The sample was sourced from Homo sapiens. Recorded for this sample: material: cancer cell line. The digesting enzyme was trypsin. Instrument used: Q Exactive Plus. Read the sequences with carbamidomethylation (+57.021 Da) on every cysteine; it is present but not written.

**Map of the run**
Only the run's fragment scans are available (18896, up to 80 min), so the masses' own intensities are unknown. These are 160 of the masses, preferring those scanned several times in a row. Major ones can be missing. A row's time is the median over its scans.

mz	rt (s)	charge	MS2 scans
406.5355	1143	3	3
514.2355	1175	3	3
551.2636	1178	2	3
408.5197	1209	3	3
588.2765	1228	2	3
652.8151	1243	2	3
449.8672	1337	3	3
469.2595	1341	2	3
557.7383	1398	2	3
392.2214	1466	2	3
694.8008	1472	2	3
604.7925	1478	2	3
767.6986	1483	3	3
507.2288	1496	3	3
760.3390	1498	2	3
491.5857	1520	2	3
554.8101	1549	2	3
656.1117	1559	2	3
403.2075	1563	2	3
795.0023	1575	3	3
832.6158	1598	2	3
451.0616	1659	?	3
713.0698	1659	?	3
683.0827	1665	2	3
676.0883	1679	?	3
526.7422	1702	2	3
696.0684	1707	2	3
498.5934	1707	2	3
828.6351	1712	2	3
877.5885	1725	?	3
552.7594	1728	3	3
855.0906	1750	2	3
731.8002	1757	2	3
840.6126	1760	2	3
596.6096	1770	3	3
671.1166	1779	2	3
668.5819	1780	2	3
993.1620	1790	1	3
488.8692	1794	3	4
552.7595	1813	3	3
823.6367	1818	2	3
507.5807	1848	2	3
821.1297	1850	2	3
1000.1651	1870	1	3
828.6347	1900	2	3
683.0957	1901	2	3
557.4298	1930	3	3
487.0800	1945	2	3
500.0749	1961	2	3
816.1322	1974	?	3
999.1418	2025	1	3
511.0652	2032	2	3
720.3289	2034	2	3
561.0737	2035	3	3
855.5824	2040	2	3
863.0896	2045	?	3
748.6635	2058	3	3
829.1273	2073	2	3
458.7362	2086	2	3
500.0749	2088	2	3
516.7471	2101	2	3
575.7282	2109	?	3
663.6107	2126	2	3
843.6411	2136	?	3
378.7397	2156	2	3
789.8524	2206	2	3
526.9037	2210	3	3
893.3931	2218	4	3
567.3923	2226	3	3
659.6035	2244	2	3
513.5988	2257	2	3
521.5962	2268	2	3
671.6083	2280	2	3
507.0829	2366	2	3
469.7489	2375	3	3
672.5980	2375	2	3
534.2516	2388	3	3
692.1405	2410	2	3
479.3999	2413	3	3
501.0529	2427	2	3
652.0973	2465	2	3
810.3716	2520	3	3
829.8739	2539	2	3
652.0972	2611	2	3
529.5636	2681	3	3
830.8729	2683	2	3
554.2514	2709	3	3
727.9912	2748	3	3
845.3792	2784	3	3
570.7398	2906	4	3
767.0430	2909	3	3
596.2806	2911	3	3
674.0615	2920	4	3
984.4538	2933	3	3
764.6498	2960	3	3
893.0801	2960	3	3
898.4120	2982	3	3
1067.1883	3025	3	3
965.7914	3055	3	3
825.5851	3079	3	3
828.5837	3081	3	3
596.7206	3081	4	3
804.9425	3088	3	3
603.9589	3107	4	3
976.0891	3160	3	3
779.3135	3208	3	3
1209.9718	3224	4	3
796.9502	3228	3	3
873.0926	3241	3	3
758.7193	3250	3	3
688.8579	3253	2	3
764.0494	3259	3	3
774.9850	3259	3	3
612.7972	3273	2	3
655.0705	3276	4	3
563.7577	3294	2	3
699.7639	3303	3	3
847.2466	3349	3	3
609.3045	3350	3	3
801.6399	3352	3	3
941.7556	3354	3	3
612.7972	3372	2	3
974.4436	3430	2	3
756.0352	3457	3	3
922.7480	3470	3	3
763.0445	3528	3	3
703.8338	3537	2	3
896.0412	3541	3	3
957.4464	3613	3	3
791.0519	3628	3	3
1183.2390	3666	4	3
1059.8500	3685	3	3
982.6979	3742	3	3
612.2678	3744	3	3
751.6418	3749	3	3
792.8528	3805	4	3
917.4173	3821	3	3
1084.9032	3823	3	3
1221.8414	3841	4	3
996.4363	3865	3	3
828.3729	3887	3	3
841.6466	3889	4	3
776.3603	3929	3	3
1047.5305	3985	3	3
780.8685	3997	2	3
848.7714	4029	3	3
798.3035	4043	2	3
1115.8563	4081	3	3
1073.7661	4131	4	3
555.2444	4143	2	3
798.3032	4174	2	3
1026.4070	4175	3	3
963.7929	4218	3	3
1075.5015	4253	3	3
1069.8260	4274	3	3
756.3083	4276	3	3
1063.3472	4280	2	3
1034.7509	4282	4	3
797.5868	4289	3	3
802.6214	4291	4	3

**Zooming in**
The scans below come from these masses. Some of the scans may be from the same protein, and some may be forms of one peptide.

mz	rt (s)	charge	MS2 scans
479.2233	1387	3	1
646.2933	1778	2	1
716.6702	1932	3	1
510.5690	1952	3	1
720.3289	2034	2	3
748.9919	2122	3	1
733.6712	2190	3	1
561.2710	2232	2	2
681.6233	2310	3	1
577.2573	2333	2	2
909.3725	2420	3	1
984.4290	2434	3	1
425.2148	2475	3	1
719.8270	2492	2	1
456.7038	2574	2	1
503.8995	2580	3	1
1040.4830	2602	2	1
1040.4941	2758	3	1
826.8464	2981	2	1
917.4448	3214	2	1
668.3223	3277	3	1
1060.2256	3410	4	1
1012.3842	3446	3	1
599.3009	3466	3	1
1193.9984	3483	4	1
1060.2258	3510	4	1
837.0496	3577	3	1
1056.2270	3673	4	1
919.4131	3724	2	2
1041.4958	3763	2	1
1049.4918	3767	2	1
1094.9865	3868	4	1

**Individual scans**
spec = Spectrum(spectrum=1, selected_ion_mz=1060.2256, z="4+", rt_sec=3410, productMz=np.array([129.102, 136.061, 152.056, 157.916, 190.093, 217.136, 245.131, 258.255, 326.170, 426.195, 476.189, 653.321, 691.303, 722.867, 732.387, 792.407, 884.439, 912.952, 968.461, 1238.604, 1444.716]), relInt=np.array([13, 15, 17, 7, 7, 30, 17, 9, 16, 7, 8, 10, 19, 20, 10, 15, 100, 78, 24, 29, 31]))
Assigned peaks:
- 129.102: y1-H2O
- 217.136: a2
- 245.131: b2
- 326.170: internal PLD
- 426.195: internal EPAQ
- 653.321: internal PLDAQQ
- 722.867: y14++
- 732.387: y7
- 884.439: y17++
- 912.952: y18++
- 968.461: y19-NH3++
- 1444.716: y14
Suggested sequence: MLFS[+79.9663]PEEM[+15.9949]DLSQEQPLDAQQGPPEPAQESLSGSESKPK
Confidence in the match: 45%
Also possible: MLFSPEEM[+15.9949]DLS[+79.9663]QEQPLDAQQGPPEPAQESLSGSESKPK [10%]; other [45%]

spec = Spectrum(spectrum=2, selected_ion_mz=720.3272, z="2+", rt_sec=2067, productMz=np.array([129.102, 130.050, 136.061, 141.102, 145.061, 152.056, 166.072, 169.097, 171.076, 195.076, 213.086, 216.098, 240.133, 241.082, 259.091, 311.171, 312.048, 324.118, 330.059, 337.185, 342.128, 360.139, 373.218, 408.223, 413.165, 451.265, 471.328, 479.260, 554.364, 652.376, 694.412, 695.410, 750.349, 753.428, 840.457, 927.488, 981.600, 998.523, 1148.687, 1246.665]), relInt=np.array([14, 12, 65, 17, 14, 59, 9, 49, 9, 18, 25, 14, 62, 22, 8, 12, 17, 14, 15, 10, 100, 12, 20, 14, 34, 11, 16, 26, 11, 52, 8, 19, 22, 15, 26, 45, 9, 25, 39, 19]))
Assigned peaks: none
Suggested sequence: no confident match

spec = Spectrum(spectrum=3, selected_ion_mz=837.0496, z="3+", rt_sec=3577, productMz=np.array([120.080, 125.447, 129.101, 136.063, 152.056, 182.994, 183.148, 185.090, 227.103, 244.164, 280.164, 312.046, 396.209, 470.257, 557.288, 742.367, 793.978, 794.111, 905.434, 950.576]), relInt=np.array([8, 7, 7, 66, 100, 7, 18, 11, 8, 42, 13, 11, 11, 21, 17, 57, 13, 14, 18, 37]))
Assigned peaks:
- 129.101: y1-H2O
- 244.164: y2
- 470.257: y4
- 557.288: y5
- 742.367: y7
- 905.434: y8
Suggested sequence: LSEPSLPIEDS[+79.9663]QDLYNASPEPK
Confidence in the match: 20%
Also possible: LSEPS[+79.9663]LPIEDSQDLYNASPEPK [20%]; LS[+79.9663]EPSLPIEDSQDLYNASPEPK [15%]; other [45%]

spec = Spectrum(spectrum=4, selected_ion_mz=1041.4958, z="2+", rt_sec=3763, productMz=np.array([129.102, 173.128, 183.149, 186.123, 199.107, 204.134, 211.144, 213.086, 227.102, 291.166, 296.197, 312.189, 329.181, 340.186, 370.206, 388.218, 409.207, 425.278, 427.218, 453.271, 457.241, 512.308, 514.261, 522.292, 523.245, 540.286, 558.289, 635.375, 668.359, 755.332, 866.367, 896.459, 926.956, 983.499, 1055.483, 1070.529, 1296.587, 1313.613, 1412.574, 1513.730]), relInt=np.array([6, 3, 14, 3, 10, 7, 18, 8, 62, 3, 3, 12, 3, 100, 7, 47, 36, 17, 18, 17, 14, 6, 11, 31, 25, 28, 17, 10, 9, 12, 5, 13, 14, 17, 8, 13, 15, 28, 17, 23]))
Assigned peaks:
- 129.102: y1-H2O
- 183.149: a2
- 186.123: y2-H2O
- 199.107: internal PE-CO
- 204.134: y2
- 211.144: b2
- 227.102: internal PE
- 291.166: y3
- 312.189: a3
- 329.181: internal SIQ
- 340.186: b3
- 370.206: y4-H2O
- 388.218: y4
- 425.278: a4
- 427.218: internal PEIS
- 453.271: b4
- 457.241: y5-H3PO4
- 522.292: b5-H2O
- 558.289: y6-H3PO4
- 635.375: b6-H2O
- 668.359: internal PEISIQ
- 755.332: y7
- 866.367: y8-NH3
- 1055.483: y10
- 1412.574: y13-NH3
Suggested sequence: IPEISIQDMTAQVTS[+79.9663]PSGK
Confidence in the match: 98%

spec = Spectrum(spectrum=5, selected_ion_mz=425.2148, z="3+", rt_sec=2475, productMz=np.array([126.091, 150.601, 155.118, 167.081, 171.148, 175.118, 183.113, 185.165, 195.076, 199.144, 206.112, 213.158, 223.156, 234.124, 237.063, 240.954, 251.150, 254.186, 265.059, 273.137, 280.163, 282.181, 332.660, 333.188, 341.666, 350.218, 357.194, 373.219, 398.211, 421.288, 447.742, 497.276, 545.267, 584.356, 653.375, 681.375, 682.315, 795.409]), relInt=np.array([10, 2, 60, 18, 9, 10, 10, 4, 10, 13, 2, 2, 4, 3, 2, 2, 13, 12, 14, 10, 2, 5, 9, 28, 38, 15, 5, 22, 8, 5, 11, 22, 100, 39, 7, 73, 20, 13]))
Assigned peaks:
- 171.148: internal VV-CO
- 175.118: y1
- 183.113: b2-H3PO4
- 185.165: internal IV-CO
- 199.144: internal VV
- 213.158: internal IV
- 223.156: internal IH-CO
- 251.150: internal IH
- 273.137: y5++
- 282.181: b3-H3PO4
- 332.660: y6-H2O++
- 333.188: y3
- 341.666: y6++
- 350.218: internal VIH
- 398.211: y7++
- 447.742: y8++
- 497.276: y9++
- 545.267: y5
- 795.409: y7
Suggested sequence: S[+79.9663]IVVIHPDTGR
Confidence in the match: 99%

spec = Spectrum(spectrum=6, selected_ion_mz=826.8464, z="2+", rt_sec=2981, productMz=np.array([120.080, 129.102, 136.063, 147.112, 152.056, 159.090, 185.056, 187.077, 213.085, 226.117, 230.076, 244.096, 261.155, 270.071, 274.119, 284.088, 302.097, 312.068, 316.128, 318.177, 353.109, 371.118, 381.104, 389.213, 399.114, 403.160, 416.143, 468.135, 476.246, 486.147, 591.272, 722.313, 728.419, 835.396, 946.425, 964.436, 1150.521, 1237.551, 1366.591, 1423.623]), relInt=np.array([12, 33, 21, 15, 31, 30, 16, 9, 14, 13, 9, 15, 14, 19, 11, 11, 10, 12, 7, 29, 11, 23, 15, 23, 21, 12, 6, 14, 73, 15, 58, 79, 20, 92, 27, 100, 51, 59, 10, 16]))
Assigned peaks:
- 129.102: y1-H2O
- 147.112: y1
- 159.090: immonium W
- 230.076: b2
- 261.155: y2
- 270.071: b3-NH3
- 274.119: internal SW
- 284.088: internal N[+0.9840]GE-H2O
- 302.097: internal N[+0.9840]GE
- 316.128: internal WE
- 318.177: y3
- 389.213: y4
- 399.114: b4-NH3
- 403.160: internal ESW
- 416.143: b4
- 476.246: y5
- 486.147: b5-NH3
- 591.272: y6
- 722.313: y7
- 835.396: y8
- 946.425: y9-H2O
- 964.436: y9
- 1150.521: y10
- 1237.551: y11
- 1366.591: y12
- 1423.623: y13
Suggested sequence: NN[+0.9840]GESWELMDSAGNK
Confidence in the match: 98%

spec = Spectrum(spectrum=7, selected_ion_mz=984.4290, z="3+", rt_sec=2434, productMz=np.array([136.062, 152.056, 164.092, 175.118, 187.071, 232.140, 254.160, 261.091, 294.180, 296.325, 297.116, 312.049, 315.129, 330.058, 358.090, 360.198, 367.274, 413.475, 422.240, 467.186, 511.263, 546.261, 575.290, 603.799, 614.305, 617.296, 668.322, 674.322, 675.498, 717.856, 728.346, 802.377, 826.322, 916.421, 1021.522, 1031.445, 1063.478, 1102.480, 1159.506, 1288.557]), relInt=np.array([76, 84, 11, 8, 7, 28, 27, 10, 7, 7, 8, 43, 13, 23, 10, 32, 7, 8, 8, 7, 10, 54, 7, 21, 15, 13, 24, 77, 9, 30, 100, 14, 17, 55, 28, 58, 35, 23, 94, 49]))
Assigned peaks:
- 175.118: y1
- 187.071: internal GE
- 232.140: y2
- 254.160: b2
- 261.091: internal ME
- 294.180: internal PPV
- 297.116: internal QGE-H2O
- 315.129: internal QGE
- 360.198: y3
- 422.240: internal PPVQ
- 511.263: b9-H3PO4++
- 546.261: y5
- 575.290: b10-H3PO4++
- 603.799: b11-H3PO4++
- 614.305: b5-H3PO4
- 617.296: y6
- 668.322: b12-H3PO4++
- 674.322: y7
- 717.856: b13-H3PO4++
- 728.346: b6-H3PO4
- 802.377: y8
- 826.322: b6
- 916.421: y9
- 1021.522: b9-H3PO4
- 1031.445: y10
- 1063.478: y21++
- 1102.480: y11
- 1159.506: y12
- 1288.557: y13
Suggested sequence: RPQYS[+79.9663]NPPVQGEVMEGADNQGAGEQGR
Confidence in the match: 99%

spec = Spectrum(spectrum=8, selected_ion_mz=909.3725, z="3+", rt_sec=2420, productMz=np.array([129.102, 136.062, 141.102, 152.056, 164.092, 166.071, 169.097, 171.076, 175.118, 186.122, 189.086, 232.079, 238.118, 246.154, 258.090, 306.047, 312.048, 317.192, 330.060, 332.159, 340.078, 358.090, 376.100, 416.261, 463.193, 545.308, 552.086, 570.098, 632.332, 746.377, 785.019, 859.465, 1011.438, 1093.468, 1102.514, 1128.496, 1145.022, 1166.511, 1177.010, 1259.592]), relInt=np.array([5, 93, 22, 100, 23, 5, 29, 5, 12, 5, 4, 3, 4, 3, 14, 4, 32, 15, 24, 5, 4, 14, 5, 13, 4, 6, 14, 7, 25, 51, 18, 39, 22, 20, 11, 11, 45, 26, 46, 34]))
Assigned peaks:
- 175.118: y1
- 246.154: y2
- 258.090: b3-H3PO4
- 317.192: y3
- 332.159: internal PAY
- 416.261: y4
- 545.308: y5
- 632.332: y6
- 746.377: y7
- 859.465: y8
- 1011.438: y19-H2O++
- 1093.468: y20-NH3++
- 1128.496: y21-H2O++
- 1177.010: y22-H2O++
- 1259.592: y12-H2O
Suggested sequence: GS[+79.9663]MPAYSGNNM[+15.9949]DKSDSELNSEVAAR
Confidence in the match: 60%
Also possible: GSM[+15.9949]PAYSGNNMDKSDS[+79.9663]ELNSEVAAR [15%]; GSM[+15.9949]PAYSGNNMDKS[+79.9663]DSELNSEVAAR [10%]; other [15%]

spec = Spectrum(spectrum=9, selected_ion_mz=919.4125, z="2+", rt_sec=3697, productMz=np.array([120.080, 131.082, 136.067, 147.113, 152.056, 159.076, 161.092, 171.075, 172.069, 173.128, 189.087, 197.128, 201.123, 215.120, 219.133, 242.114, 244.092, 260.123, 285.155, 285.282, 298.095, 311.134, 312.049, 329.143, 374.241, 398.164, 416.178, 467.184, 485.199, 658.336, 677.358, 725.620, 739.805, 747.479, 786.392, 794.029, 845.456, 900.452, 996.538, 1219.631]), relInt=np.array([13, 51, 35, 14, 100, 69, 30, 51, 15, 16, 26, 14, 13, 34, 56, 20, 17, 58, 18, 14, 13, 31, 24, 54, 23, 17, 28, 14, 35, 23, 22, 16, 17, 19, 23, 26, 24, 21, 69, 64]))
Assigned peaks:
- 131.082: a2
- 159.076: b2
- 161.092: internal TS-CO
- 171.075: internal TS-H2O
- 189.087: internal TS
- 201.123: y2-H2O
- 219.133: y2
- 242.114: b3-H2O
- 260.123: b3
- 329.143: b4-H2O
- 416.178: b5-H2O
- 677.358: internal PLHSLE
- 786.392: y7
- 996.538: y9
- 1219.631: y12-H3PO4
Suggested sequence: SATSSSPGS[+79.9663]PLHSLETSL
Confidence in the match: 90%

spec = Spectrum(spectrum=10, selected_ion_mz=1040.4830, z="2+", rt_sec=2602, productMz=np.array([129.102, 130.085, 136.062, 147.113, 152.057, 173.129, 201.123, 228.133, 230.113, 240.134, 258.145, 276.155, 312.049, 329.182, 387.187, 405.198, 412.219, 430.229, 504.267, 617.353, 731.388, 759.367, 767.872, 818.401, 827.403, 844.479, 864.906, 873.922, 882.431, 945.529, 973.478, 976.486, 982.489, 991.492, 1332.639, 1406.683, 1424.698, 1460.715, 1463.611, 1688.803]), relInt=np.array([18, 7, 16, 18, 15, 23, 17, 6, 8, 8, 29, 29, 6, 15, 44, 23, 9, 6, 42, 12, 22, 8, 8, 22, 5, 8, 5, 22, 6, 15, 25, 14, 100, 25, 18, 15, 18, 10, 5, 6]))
Assigned peaks:
- 129.102: y1-H2O
- 130.085: y1-NH3
- 147.113: y1
- 173.129: a2
- 201.123: b2
- 228.133: internal LN
- 230.113: internal QT
- 258.145: y2-H2O
- 276.155: y2
- 329.182: b3
- 387.187: y3-H2O
- 405.198: y3
- 412.219: b4-H2O
- 430.229: b4
- 504.267: y4
- 617.353: y5
- 731.388: y6
- 827.403: y15-H3PO4++
- 844.479: y7
- 945.529: y8
- 991.492: p-H3PO4++
- 1424.698: y13-H3PO4
- 1463.611: b13
Suggested sequence: SLQTQGSS[+79.9663]HETLNIVEEK
Confidence in the match: 60%
Also possible: SLQTQGS[+79.9663]SHETLNIVEEK [40%]

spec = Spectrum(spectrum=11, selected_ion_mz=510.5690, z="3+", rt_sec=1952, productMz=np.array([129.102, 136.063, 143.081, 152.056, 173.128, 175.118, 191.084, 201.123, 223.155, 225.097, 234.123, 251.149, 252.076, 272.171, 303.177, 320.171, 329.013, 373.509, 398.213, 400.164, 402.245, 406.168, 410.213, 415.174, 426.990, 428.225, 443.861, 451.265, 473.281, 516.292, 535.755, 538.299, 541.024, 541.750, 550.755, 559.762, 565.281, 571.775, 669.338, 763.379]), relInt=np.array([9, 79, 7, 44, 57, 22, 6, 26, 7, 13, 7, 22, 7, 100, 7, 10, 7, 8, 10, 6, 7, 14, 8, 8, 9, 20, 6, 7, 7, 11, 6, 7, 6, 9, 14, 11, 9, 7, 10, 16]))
Assigned peaks:
- 173.128: a2
- 175.118: y1
- 201.123: b2
- 223.155: internal LH-CO
- 225.097: internal HS
- 251.149: internal LH
- 272.171: y2
- 406.168: y10+++
- 428.225: y4-H3PO4
- 443.861: y11+++
- 451.265: b4
- 538.299: b5
- 559.762: y10-H3PO4++
- 565.281: y5-H3PO4
- 669.338: b6
- 763.379: y7-H3PO4
Suggested sequence: SLLHSMPTHSS[+79.9663]PR
Confidence in the match: 85%
Also possible: SLLHSMPTHS[+79.9663]SPR [10%]

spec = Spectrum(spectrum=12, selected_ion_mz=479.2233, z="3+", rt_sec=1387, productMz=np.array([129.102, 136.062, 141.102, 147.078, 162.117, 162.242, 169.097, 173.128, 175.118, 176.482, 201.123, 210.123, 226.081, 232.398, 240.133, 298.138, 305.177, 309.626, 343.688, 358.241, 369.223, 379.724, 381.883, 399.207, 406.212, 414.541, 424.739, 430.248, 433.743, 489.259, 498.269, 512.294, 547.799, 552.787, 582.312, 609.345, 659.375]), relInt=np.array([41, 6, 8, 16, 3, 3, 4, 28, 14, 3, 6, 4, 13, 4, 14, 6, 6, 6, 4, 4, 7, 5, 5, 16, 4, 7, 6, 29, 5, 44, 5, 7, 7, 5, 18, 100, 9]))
Assigned peaks:
- 147.078: a2
- 173.128: internal LS-CO
- 175.118: y1
- 201.123: internal LS
- 305.177: y5++
- 369.223: y6++
- 399.207: y3
- 424.739: y7-H2O++
- 433.743: y7++
- 489.259: y8-H2O++
- 498.269: y8++
- 512.294: y4
- 547.799: y9++
- 582.312: y10-H3PO4++
- 609.345: y5
Suggested sequence: SSS[+79.9663]VEEKPLSHR
Confidence in the match: 90%
Also possible: S[+79.9663]SSVEEKPLSHR [5%]

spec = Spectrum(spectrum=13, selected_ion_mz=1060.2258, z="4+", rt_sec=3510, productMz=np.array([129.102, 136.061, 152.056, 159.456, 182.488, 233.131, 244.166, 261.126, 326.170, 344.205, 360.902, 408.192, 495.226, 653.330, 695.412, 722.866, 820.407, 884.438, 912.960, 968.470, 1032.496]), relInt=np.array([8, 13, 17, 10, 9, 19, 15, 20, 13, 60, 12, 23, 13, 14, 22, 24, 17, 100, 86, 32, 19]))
Assigned peaks:
- 129.102: y1-H2O
- 233.131: a2
- 244.166: y2
- 261.126: b2
- 326.170: internal PLD
- 408.192: b3
- 495.226: b4
- 722.866: y14++
- 884.438: y17++
- 912.960: y18++
- 968.470: y19-NH3++
- 1032.496: y20-NH3++
Suggested sequence: M[+15.9949]LFSPEEMDLS[+79.9663]QEQPLDAQQGPPEPAQESLSGSESKPK
Confidence in the match: 50%
Also possible: M[+15.9949]LFS[+79.9663]PEEMDLSQEQPLDAQQGPPEPAQESLSGSESKPK [10%]; other [40%]

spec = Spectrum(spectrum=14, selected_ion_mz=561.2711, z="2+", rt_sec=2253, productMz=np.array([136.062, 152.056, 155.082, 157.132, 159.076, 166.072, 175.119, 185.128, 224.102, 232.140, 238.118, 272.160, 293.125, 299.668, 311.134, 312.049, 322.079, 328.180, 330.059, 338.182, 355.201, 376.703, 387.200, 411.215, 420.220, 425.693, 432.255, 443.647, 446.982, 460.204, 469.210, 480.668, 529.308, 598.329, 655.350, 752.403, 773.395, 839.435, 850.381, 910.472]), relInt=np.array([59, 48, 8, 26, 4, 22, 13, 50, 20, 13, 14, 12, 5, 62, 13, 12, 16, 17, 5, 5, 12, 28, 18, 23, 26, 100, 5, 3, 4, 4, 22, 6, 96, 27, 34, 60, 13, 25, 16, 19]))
Assigned peaks:
- 155.082: internal PG
- 159.076: b2
- 272.160: b3
- 299.668: y5-H3PO4++
- 322.079: internal PGS[+79.9663]
- 328.180: y6-H3PO4++
- 376.703: y7-H3PO4++
- 425.693: y7++
- 432.255: y3
- 529.308: y4
- 598.329: y5-H3PO4
- 655.350: y6-H3PO4
- 752.403: y7-H3PO4
- 850.381: y7
Suggested sequence: GTIPGS[+79.9663]PREK
Confidence in the match: 95%

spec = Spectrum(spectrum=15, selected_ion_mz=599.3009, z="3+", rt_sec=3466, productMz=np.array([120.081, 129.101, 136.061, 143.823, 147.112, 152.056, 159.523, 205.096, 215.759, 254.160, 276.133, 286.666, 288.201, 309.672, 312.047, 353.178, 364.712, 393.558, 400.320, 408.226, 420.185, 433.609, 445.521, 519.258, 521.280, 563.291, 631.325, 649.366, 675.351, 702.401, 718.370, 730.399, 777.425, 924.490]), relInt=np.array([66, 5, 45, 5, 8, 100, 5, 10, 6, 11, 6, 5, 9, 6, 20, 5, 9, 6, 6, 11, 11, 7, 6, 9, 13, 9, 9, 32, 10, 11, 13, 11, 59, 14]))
Assigned peaks:
- 120.081: immonium F
- 129.101: y1-H2O
- 147.112: y1
- 205.096: internal FG
- 254.160: b2
- 276.133: internal FGA
- 309.672: b6-H3PO4++
- 408.226: y3
- 519.258: y4-NH3
- 521.280: b5-H3PO4
- 649.366: y5
- 675.351: b7-H3PO4
- 777.425: y7
- 924.490: y8
Suggested sequence: RPPTS[+79.9663]PGVFGALQNFK
Confidence in the match: 85%
Also possible: RPPT[+79.9663]SPGVFGALQNFK [15%]

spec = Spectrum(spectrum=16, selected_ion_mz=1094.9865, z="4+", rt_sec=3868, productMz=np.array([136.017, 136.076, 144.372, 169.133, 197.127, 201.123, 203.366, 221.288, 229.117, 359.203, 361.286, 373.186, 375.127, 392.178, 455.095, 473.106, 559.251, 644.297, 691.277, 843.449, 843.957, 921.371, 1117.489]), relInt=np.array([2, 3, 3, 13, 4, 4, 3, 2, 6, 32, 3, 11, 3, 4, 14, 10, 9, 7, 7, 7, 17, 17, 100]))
Assigned peaks:
- 136.076: immonium Y
- 169.133: internal PV-CO
- 197.127: internal PV
- 201.123: a2
- 229.117: b2
- 359.203: y3
- 373.186: internal PFQ
- 392.178: b3
- 559.251: y10++
- 691.277: y6
- 921.371: y8
- 1117.489: y10
Suggested sequence: VEYTPYEEGLHSVDVTYDGSPVPSS[+79.9663]PFQVPVTEGCDPSR
Confidence in the match: 20%
Also possible: VEYTPYEEGLHSVDVTYDGS[+79.9663]PVPSSPFQVPVTEGCDPSR [15%]; VEYT[+79.9663]PYEEGLHSVDVTYDGSPVPSSPFQVPVTEGCDPSR [5%]; other [60%]

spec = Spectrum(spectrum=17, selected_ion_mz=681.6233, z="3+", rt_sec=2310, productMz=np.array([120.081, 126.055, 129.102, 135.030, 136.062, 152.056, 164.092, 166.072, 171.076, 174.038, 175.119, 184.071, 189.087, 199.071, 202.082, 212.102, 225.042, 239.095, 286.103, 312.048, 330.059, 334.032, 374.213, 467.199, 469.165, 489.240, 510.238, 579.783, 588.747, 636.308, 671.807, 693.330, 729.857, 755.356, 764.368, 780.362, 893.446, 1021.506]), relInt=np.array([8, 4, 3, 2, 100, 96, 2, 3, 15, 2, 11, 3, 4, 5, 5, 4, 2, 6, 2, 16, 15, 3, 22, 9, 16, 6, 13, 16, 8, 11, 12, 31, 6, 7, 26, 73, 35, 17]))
Assigned peaks:
- 120.081: immonium F
- 175.119: y1
- 184.071: internal SN-H2O
- 189.087: a2
- 199.071: b2-H2O
- 202.082: internal SN
- 286.103: b3-H2O
- 374.213: y3
- 467.199: internal SNHQ
- 489.240: y4
- 579.783: y10++
- 636.308: y5
- 671.807: y12-NH3++
- 693.330: y6
- 729.857: y13++
- 764.368: y14-H3PO4++
- 780.362: y7
- 893.446: y8
- 1021.506: y9
Suggested sequence: ESSNS[+79.9663]VSNHQLSGFDQAR
Confidence in the match: 70%
Also possible: ES[+79.9663]SNSVSNHQLSGFDQAR [15%]; ESS[+79.9663]NSVSNHQLSGFDQAR [10%]

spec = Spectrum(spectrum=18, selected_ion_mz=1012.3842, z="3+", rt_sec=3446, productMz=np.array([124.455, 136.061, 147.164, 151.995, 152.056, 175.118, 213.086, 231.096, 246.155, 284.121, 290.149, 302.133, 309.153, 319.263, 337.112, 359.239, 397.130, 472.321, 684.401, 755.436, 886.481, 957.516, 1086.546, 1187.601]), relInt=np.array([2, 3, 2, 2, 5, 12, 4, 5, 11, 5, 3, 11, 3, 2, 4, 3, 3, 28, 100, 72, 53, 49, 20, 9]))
Assigned peaks:
- 175.118: y1
- 213.086: internal PD
- 231.096: internal TE
- 246.155: y2
- 284.121: internal APD
- 302.133: internal TEA
- 359.239: y3
- 472.321: y4
- 684.401: y6
- 755.436: y7
- 886.481: y8
- 957.516: y9
- 1086.546: y10
- 1187.601: y11
Suggested sequence: HS[+79.9663]M[+15.9949]MGDDEDACSDTEATEAMAPDILAR
Confidence in the match: 30%
Also possible: HS[+79.9663]MM[+15.9949]GDDEDACSDTEATEAMAPDILAR [30%]; HSM[+15.9949]MGDDEDACS[+79.9663]DTEATEAMAPDILAR [15%]; HSM[+15.9949]MGDDEDACSDT[+79.9663]EATEAMAPDILAR [10%]

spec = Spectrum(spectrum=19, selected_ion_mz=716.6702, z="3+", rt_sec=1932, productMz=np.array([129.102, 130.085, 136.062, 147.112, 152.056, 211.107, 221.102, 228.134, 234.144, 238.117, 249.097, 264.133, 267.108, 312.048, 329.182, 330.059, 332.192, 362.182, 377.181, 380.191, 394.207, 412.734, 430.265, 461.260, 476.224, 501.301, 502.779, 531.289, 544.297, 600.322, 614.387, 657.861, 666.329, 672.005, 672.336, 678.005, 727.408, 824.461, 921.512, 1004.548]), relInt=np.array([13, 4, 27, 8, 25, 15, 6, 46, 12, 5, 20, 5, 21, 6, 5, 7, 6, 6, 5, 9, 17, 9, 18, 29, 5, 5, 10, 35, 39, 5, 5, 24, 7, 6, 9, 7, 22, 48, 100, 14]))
Assigned peaks:
- 129.102: y1-H2O
- 130.085: y1-NH3
- 147.112: y1
- 234.144: y2
- 249.097: b2-H2O
- 267.108: b2
- 362.182: b3-H2O
- 380.191: b3
- 430.265: y4
- 476.224: b4-H2O
- 501.301: y5
- 614.387: y6
Suggested sequence: EHLNQGSSQET[+79.9663]DKLAPVSK
Confidence in the match: 35%
Also possible: EHLNQGSS[+79.9663]QETDKLAPVSK [30%]; EHLNQGS[+79.9663]SQETDKLAPVSK [25%]

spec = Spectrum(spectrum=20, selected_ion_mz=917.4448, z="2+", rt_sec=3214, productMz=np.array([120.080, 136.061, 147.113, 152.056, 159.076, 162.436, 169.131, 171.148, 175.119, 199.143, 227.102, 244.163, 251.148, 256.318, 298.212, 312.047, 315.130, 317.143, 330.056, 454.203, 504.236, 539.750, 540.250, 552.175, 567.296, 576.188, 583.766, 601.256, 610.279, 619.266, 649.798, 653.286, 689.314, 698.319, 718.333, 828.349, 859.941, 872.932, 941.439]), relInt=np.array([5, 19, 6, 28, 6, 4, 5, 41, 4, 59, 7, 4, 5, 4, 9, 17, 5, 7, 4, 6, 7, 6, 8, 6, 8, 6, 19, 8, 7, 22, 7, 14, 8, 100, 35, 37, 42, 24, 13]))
Assigned peaks: none
Suggested sequence: unidentified

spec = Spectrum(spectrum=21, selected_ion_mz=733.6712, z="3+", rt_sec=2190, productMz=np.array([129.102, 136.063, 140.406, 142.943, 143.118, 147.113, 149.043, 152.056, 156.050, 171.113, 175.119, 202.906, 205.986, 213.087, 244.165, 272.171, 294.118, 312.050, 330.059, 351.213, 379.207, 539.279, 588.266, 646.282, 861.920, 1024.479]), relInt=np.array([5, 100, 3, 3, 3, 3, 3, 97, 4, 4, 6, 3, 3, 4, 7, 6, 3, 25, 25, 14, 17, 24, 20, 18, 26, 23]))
Assigned peaks:
- 129.102: y1-H2O
- 143.118: a2
- 147.113: y1
- 171.113: b2
- 244.165: y2
- 351.213: a4
- 379.207: b4
- 539.279: y10-H3PO4++
- 588.266: y10++
- 646.282: internal PPSYSN
- 861.920: y16-H3PO4++
- 1024.479: b10
Suggested sequence: GLAHPPSYSNPPVYHGNS[+79.9663]PK
Confidence in the match: 90%

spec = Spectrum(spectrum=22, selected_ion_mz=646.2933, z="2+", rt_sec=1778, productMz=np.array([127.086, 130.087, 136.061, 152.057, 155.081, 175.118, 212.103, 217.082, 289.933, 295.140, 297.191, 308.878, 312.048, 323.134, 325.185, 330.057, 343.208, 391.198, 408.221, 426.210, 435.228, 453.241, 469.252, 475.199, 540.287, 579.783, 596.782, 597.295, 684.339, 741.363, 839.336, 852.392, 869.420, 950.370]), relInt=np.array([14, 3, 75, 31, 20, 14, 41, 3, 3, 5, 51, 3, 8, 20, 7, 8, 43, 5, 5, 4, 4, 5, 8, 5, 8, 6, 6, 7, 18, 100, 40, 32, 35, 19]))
Assigned peaks:
- 127.086: a2
- 155.081: b2
- 175.118: y1
- 212.103: b3
- 297.191: a4
- 325.185: b4
- 343.208: y3
- 435.228: b5-H2O
- 453.241: b5
- 469.252: y5-H3PO4
- 475.199: y10-H2O++
- 540.287: y6-H3PO4
- 684.339: y8-H3PO4
- 741.363: y9-H3PO4
- 839.336: y9
- 869.420: y10-H3PO4
- 950.370: y10-NH3
Suggested sequence: GPGLQGGSAGS[+79.9663]PAR
Confidence in the match: 98%

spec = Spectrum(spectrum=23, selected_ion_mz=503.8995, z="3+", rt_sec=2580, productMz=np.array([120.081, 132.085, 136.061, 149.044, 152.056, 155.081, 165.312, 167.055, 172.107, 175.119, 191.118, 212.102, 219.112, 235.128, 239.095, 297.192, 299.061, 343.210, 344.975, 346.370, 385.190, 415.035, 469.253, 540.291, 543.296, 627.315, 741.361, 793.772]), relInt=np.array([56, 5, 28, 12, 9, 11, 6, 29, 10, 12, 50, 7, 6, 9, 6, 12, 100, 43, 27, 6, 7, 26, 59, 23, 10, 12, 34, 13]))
Against scan 22, this peptide measures about 218.10 Da heavier. The peaks in common include that scan's y1 and y3. Shifted by that mass: scan 22's b4 to 543.296 (b6 here).
Assigned peaks:
- 120.081: immonium F
- 155.081: internal GP
- 172.107: y3++
- 175.119: y1
- 191.118: a2
- 212.102: internal GPG
- 219.112: b2
- 235.128: y5-H3PO4++
- 343.210: y3
- 469.253: y5-H3PO4
- 540.291: y6-H3PO4
- 543.296: b6
- 627.315: y7-H3PO4
- 741.361: y9-H3PO4
Suggested sequence: AFGPGLQGGSAGS[+79.9663]PAR
Confidence in the match: 99%

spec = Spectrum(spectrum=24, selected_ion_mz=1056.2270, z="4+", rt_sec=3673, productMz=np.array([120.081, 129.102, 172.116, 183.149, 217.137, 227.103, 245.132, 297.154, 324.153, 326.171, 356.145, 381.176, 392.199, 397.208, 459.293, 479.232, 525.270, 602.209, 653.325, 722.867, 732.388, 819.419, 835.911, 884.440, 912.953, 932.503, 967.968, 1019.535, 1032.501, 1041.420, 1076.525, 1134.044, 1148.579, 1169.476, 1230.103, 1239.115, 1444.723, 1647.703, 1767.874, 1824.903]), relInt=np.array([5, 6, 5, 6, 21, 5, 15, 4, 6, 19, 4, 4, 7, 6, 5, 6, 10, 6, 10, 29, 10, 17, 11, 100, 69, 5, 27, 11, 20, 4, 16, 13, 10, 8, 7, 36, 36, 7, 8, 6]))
Assigned peaks:
- 120.081: immonium F
- 129.102: y1-H2O
- 217.137: a2
- 227.103: internal PE
- 245.132: b2
- 297.154: internal PAQ
- 324.153: internal PPE
- 326.171: internal PLD
- 356.145: internal PEE
- 381.176: internal GPPE
- 392.199: b3
- 397.208: internal PLDA
- 459.293: y4
- 479.232: b4
- 525.270: internal PLDAQ
- 602.209: internal PEEMD
- 653.325: internal PLDAQQ
- 722.867: y14++
- 732.388: y7
- 819.419: y8
- 835.911: y16++
- 884.440: y17++
- 912.953: y18++
- 932.503: y9
- 967.968: y19-H2O++
- 1019.535: y10
- 1032.501: y20-NH3++
- 1076.525: y21++
- 1134.044: y22++
- 1148.579: y11
- 1230.103: y24-H2O++
- 1239.115: y24++
- 1444.723: y14
- 1647.703: b14-H3PO4
- 1767.874: y17
- 1824.903: y18
Suggested sequence: MLFSPEEMDLS[+79.9663]QEQPLDAQQGPPEPAQESLSGSESKPK
Confidence in the match: 75%
Also possible: MLFS[+79.9663]PEEMDLSQEQPLDAQQGPPEPAQESLSGSESKPK [15%]

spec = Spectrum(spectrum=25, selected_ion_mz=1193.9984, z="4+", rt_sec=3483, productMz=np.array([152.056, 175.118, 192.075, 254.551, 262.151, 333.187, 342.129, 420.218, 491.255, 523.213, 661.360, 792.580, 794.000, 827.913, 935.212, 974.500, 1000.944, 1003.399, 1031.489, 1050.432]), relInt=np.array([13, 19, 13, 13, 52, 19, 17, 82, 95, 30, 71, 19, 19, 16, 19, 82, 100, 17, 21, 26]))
Assigned peaks: none
Suggested sequence: no peptide assigned

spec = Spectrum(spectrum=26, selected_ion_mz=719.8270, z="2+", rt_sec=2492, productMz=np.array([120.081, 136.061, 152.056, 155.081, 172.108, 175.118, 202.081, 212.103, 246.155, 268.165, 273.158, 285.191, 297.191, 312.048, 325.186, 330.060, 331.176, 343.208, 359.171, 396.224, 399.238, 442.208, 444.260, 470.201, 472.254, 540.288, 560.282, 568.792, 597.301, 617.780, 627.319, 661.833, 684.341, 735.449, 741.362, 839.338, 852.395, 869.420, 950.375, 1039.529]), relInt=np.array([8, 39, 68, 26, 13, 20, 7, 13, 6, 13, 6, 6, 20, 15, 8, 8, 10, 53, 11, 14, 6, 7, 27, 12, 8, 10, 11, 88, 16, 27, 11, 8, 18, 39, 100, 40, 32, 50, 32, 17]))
Compared with scan 23, the neutral mass is about 71.04 Da lighter. Shared peaks include that scan's y1 and y3. Moved by the same mass: that scan's b6 to 472.254 (b5 here).
Assigned peaks:
- 120.081: immonium F
- 155.081: internal GP
- 175.118: y1
- 202.081: internal GGS
- 212.103: internal GPG
- 246.155: y2
- 268.165: internal PGL
- 325.186: internal GPGL
- 331.176: a4
- 343.208: y3
- 359.171: b4
- 396.224: internal PGLQ
- 444.260: a5
- 472.254: b5
- 540.288: y6-H3PO4
- 568.792: y13-H3PO4++
- 597.301: y14-H3PO4++
- 617.780: y13++
- 627.319: y7-H3PO4
- 684.341: y8-H3PO4
- 741.362: y9-H3PO4
- 839.338: y9
- 869.420: y10-H3PO4
- 950.375: y10-NH3
- 1039.529: y12-H3PO4
Suggested sequence: FGPGLQGGSAGS[+79.9663]PAR
Confidence in the match: 95%

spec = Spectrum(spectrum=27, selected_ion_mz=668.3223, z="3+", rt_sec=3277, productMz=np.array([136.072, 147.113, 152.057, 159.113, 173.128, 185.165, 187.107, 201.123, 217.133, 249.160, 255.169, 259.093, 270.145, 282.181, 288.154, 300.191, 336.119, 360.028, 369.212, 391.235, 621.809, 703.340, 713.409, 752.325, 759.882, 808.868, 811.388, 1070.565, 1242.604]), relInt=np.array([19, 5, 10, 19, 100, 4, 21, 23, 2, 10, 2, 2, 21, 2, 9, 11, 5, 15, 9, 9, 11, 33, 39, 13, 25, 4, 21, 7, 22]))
Assigned peaks:
- 147.113: y1
- 159.113: internal SV-CO
- 173.128: a2
- 187.107: internal SV
- 201.123: b2
- 259.093: internal EE
- 270.145: b3-H2O
- 282.181: internal ISV-H2O
- 288.154: b3
- 300.191: internal ISV
- 336.119: internal YGD
- 369.212: b4-H2O
- 391.235: y3
- 621.809: y11-H3PO4++
- 703.340: y12-H3PO4++
- 713.409: y6-H3PO4
- 752.325: y12++
- 759.882: y13-H3PO4++
- 808.868: y13++
- 811.388: y6
- 1070.565: y9-H3PO4
- 1242.604: y11-H3PO4
Suggested sequence: SISVLYGDEEVPRS[+79.9663]PFK
Confidence in the match: 99%

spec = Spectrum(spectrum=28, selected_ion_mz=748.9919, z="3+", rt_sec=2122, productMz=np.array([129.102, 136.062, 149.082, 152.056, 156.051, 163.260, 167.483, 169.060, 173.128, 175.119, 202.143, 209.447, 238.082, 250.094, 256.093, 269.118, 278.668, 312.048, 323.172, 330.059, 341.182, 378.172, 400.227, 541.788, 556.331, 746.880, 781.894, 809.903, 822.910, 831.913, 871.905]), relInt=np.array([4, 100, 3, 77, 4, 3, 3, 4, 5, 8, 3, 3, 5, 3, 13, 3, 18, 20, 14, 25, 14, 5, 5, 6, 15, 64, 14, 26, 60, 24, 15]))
Assigned peaks: none
Suggested sequence: no confident match

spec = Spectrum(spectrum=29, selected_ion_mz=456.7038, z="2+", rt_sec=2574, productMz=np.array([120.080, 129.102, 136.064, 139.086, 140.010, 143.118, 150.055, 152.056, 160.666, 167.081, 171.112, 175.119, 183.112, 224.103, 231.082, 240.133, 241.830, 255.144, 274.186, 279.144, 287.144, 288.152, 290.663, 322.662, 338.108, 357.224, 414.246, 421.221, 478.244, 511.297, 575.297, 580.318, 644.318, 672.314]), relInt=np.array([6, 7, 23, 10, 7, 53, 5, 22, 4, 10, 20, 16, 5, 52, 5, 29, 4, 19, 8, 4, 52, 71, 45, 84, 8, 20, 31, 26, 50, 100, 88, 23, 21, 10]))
Assigned peaks:
- 143.118: a2
- 171.112: b2
- 175.119: y1
- 240.133: b3-H3PO4
- 274.186: y2
- 288.152: y5++
- 322.662: y6-H3PO4++
- 338.108: b3
- 357.224: y3-CH4SO
- 414.246: y4-CH4SO
- 421.221: y3
- 478.244: y4
- 511.297: y5-CH4SO
- 575.297: y5
- 644.318: y6-H3PO4
Suggested sequence: GLS[+79.9663]PGM[+15.9949]VR
Confidence in the match: 99%

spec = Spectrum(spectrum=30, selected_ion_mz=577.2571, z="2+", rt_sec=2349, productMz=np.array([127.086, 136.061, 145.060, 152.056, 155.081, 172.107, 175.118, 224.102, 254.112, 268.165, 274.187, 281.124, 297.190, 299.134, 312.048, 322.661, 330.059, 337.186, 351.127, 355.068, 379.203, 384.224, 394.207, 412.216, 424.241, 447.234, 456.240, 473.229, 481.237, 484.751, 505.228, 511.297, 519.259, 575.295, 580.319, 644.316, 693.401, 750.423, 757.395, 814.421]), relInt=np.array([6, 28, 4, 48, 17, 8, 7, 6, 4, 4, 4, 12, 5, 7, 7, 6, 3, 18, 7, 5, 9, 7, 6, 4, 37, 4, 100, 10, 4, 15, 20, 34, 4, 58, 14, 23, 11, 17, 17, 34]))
Compared with scan 29, the neutral mass is about 241.11 Da heavier. The peaks in common include scan 29's y1, y2 and y5. Moved by the same mass: scan 29's b2 to 412.216 (b5 here).
Assigned peaks:
- 127.086: internal GP-CO
- 145.060: b2
- 155.081: internal GP
- 175.118: y1
- 224.102: b3-H2O
- 268.165: internal PGL
- 274.187: y2
- 281.124: b4-H2O
- 299.134: b4
- 322.661: y6-H3PO4++
- 379.203: y7-H3PO4++
- 384.224: a5
- 394.207: b5-H2O
- 412.216: b5
- 456.240: y9-H3PO4++
- 473.229: y9-CH4SO++
- 481.237: b6-H3PO4
- 484.751: y10-H3PO4++
- 505.228: y9++
- 511.297: y5-CH4SO
- 575.295: y5
- 644.316: y6-H3PO4
- 757.395: y7-H3PO4
- 814.421: y8-H3PO4
Suggested sequence: SGPGLS[+79.9663]PGM[+15.9949]VR
Confidence in the match: 98%

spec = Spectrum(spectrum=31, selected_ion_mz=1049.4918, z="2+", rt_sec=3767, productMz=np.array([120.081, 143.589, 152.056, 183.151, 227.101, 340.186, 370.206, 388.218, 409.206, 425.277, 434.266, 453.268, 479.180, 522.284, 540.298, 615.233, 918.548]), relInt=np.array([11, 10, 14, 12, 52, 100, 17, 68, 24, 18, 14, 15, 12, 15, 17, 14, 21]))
Compared with scan 4, the neutral mass is about 15.99 Da heavier. Recurring here: scan 4's b3, b4 and y4.
Assigned peaks:
- 183.151: a2
- 227.101: internal PE
- 340.186: b3
- 370.206: y4-H2O
- 388.218: y4
- 425.277: a4
- 453.268: b4
- 522.284: b5-H2O
- 540.298: b5
Suggested sequence: IPEISIQDM[+15.9949]TAQVTS[+79.9663]PSGK
Confidence in the match: 55%
Also possible: other [45%]

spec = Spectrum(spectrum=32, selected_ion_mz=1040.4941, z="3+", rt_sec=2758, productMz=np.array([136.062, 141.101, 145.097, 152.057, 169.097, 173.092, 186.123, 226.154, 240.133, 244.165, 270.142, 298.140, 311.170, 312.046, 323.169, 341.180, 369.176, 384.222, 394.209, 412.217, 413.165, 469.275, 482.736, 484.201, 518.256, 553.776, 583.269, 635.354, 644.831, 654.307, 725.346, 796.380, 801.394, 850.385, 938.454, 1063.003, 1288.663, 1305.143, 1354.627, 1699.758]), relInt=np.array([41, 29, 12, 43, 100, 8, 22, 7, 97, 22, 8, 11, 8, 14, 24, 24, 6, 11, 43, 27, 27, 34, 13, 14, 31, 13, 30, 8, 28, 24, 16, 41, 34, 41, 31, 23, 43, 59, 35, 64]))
Assigned peaks:
- 145.097: a2
- 173.092: b2
- 226.154: y2-H2O
- 240.133: internal APA
- 244.165: y2
- 270.142: b3
- 298.140: internal PAE
- 311.170: internal APAA
- 323.169: b4-H2O
- 341.180: b4
- 369.176: internal APAE
- 384.222: a5
- 394.209: b5-H2O
- 412.217: b5
- 413.165: internal PAED
- 469.275: y4
- 484.201: internal PAEDA
- 583.269: internal PAEDAV
- 635.354: y6-H3PO4
- 644.831: y12-H3PO4++
- 801.394: y15-H3PO4++
- 850.385: y15++
- 1288.663: y12-H3PO4
- 1354.627: y27++
- 1699.758: y15
Suggested sequence: TAPAAPAEDAVAAAAAAPSEPSEPSRPS[+79.9663]PQPK
Confidence in the match: 65%
Also possible: TAPAAPAEDAVAAAAAAPSEPS[+79.9663]EPSRPSPQPK [15%]; TAPAAPAEDAVAAAAAAPSEPSEPS[+79.9663]RPSPQPK [10%]

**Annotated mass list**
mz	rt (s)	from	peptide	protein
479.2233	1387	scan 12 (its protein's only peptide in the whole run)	SSS[+79.9663]VEEKPLSHR (site uncertain)	PPP2R3A (rests on one peptide)
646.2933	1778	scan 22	GPGLQGGSAGS[+79.9663]PAR	FLNA
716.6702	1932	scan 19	EHLNQGSSQET[+79.9663]DKLAPVSK (site uncertain)	SCG2
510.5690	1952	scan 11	SLLHSMPTHSS[+79.9663]PR (site uncertain)	CLASP2
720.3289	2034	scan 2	unassigned	-
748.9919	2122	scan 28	unassigned	-
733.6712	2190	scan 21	GLAHPPSYSNPPVYHGNS[+79.9663]PK	USP6NL
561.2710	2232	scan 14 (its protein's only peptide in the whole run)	GTIPGS[+79.9663]PREK	SKOR1 (rests on one peptide)
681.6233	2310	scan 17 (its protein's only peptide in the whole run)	ESSNS[+79.9663]VSNHQLSGFDQAR (site uncertain)	HBS1L (rests on one peptide)
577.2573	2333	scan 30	SGPGLS[+79.9663]PGM[+15.9949]VR	FLNA
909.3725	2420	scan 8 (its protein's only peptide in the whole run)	GS[+79.9663]MPAYSGNNM[+15.9949]DKSDSELNSEVAAR (site uncertain)	CYBRD1 (rests on one peptide)
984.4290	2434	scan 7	RPQYS[+79.9663]NPPVQGEVMEGADNQGAGEQGR	YBX1
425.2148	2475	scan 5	S[+79.9663]IVVIHPDTGR	PPL
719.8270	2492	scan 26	FGPGLQGGSAGS[+79.9663]PAR	FLNA
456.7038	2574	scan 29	GLS[+79.9663]PGM[+15.9949]VR	FLNA
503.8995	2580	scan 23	AFGPGLQGGSAGS[+79.9663]PAR	FLNA
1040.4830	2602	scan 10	SLQTQGSS[+79.9663]HETLNIVEEK (site uncertain)	EPB41L2
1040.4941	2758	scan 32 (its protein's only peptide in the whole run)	TAPAAPAEDAVAAAAAAPSEPSEPSRPS[+79.9663]PQPK (site uncertain)	PHLDA2 (rests on one peptide)
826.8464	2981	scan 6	NN[+0.9840]GESWELMDSAGNK	PPL
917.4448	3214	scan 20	unassigned	-
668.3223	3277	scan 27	SISVLYGDEEVPRS[+79.9663]PFK	FLNA
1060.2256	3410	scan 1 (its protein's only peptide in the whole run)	MLFS[+79.9663]PEEM[+15.9949]DLSQEQPLDAQQGPPEPAQESLSGSESKPK (only a guess)	P3H1, if the peptide is right (rests on one peptide)
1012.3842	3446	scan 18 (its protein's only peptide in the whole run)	HS[+79.9663]M[+15.9949]MGDDEDACSDTEATEAMAPDILAR (site uncertain)	PPP1R2 (rests on one peptide)
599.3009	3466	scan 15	RPPTS[+79.9663]PGVFGALQNFK (site uncertain)	PHF2
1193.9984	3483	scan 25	unassigned	-
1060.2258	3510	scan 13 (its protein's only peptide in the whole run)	M[+15.9949]LFSPEEMDLS[+79.9663]QEQPLDAQQGPPEPAQESLSGSESKPK (uncertain)	P3H1, if the peptide is right (rests on one peptide)
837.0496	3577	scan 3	LSEPSLPIEDS[+79.9663]QDLYNASPEPK (only a guess)	CLSPN, if the peptide is right
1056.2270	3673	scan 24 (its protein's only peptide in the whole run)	MLFSPEEMDLS[+79.9663]QEQPLDAQQGPPEPAQESLSGSESKPK (site uncertain)	P3H1 (rests on one peptide)
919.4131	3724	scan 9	SATSSSPGS[+79.9663]PLHSLETSL	ATP2B1 (or a close relative)
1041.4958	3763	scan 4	IPEISIQDMTAQVTS[+79.9663]PSGK	FLNA
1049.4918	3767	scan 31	IPEISIQDM[+15.9949]TAQVTS[+79.9663]PSGK (uncertain)	FLNA, if the peptide is right
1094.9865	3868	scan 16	VEYTPYEEGLHSVDVTYDGSPVPSS[+79.9663]PFQVPVTEGCDPSR (only a guess)	FLNA, if the peptide is right

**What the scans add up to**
- Scans 4, 22, 23, 26, 27, 29 and 30: 7 peptides of Filamin-A (FLNA, P21333). These scans cover residues 1072-1087, 1454-1464, 1520-1536 and 2166-2184 of its 2647 residues. Scans 16 and 31 may belong here too.
- Scans 5 and 6: 2 peptides of Periplakin (PPL, O60437). These scans cover residues 428-442 and 1657-1667 of its 1756 residues.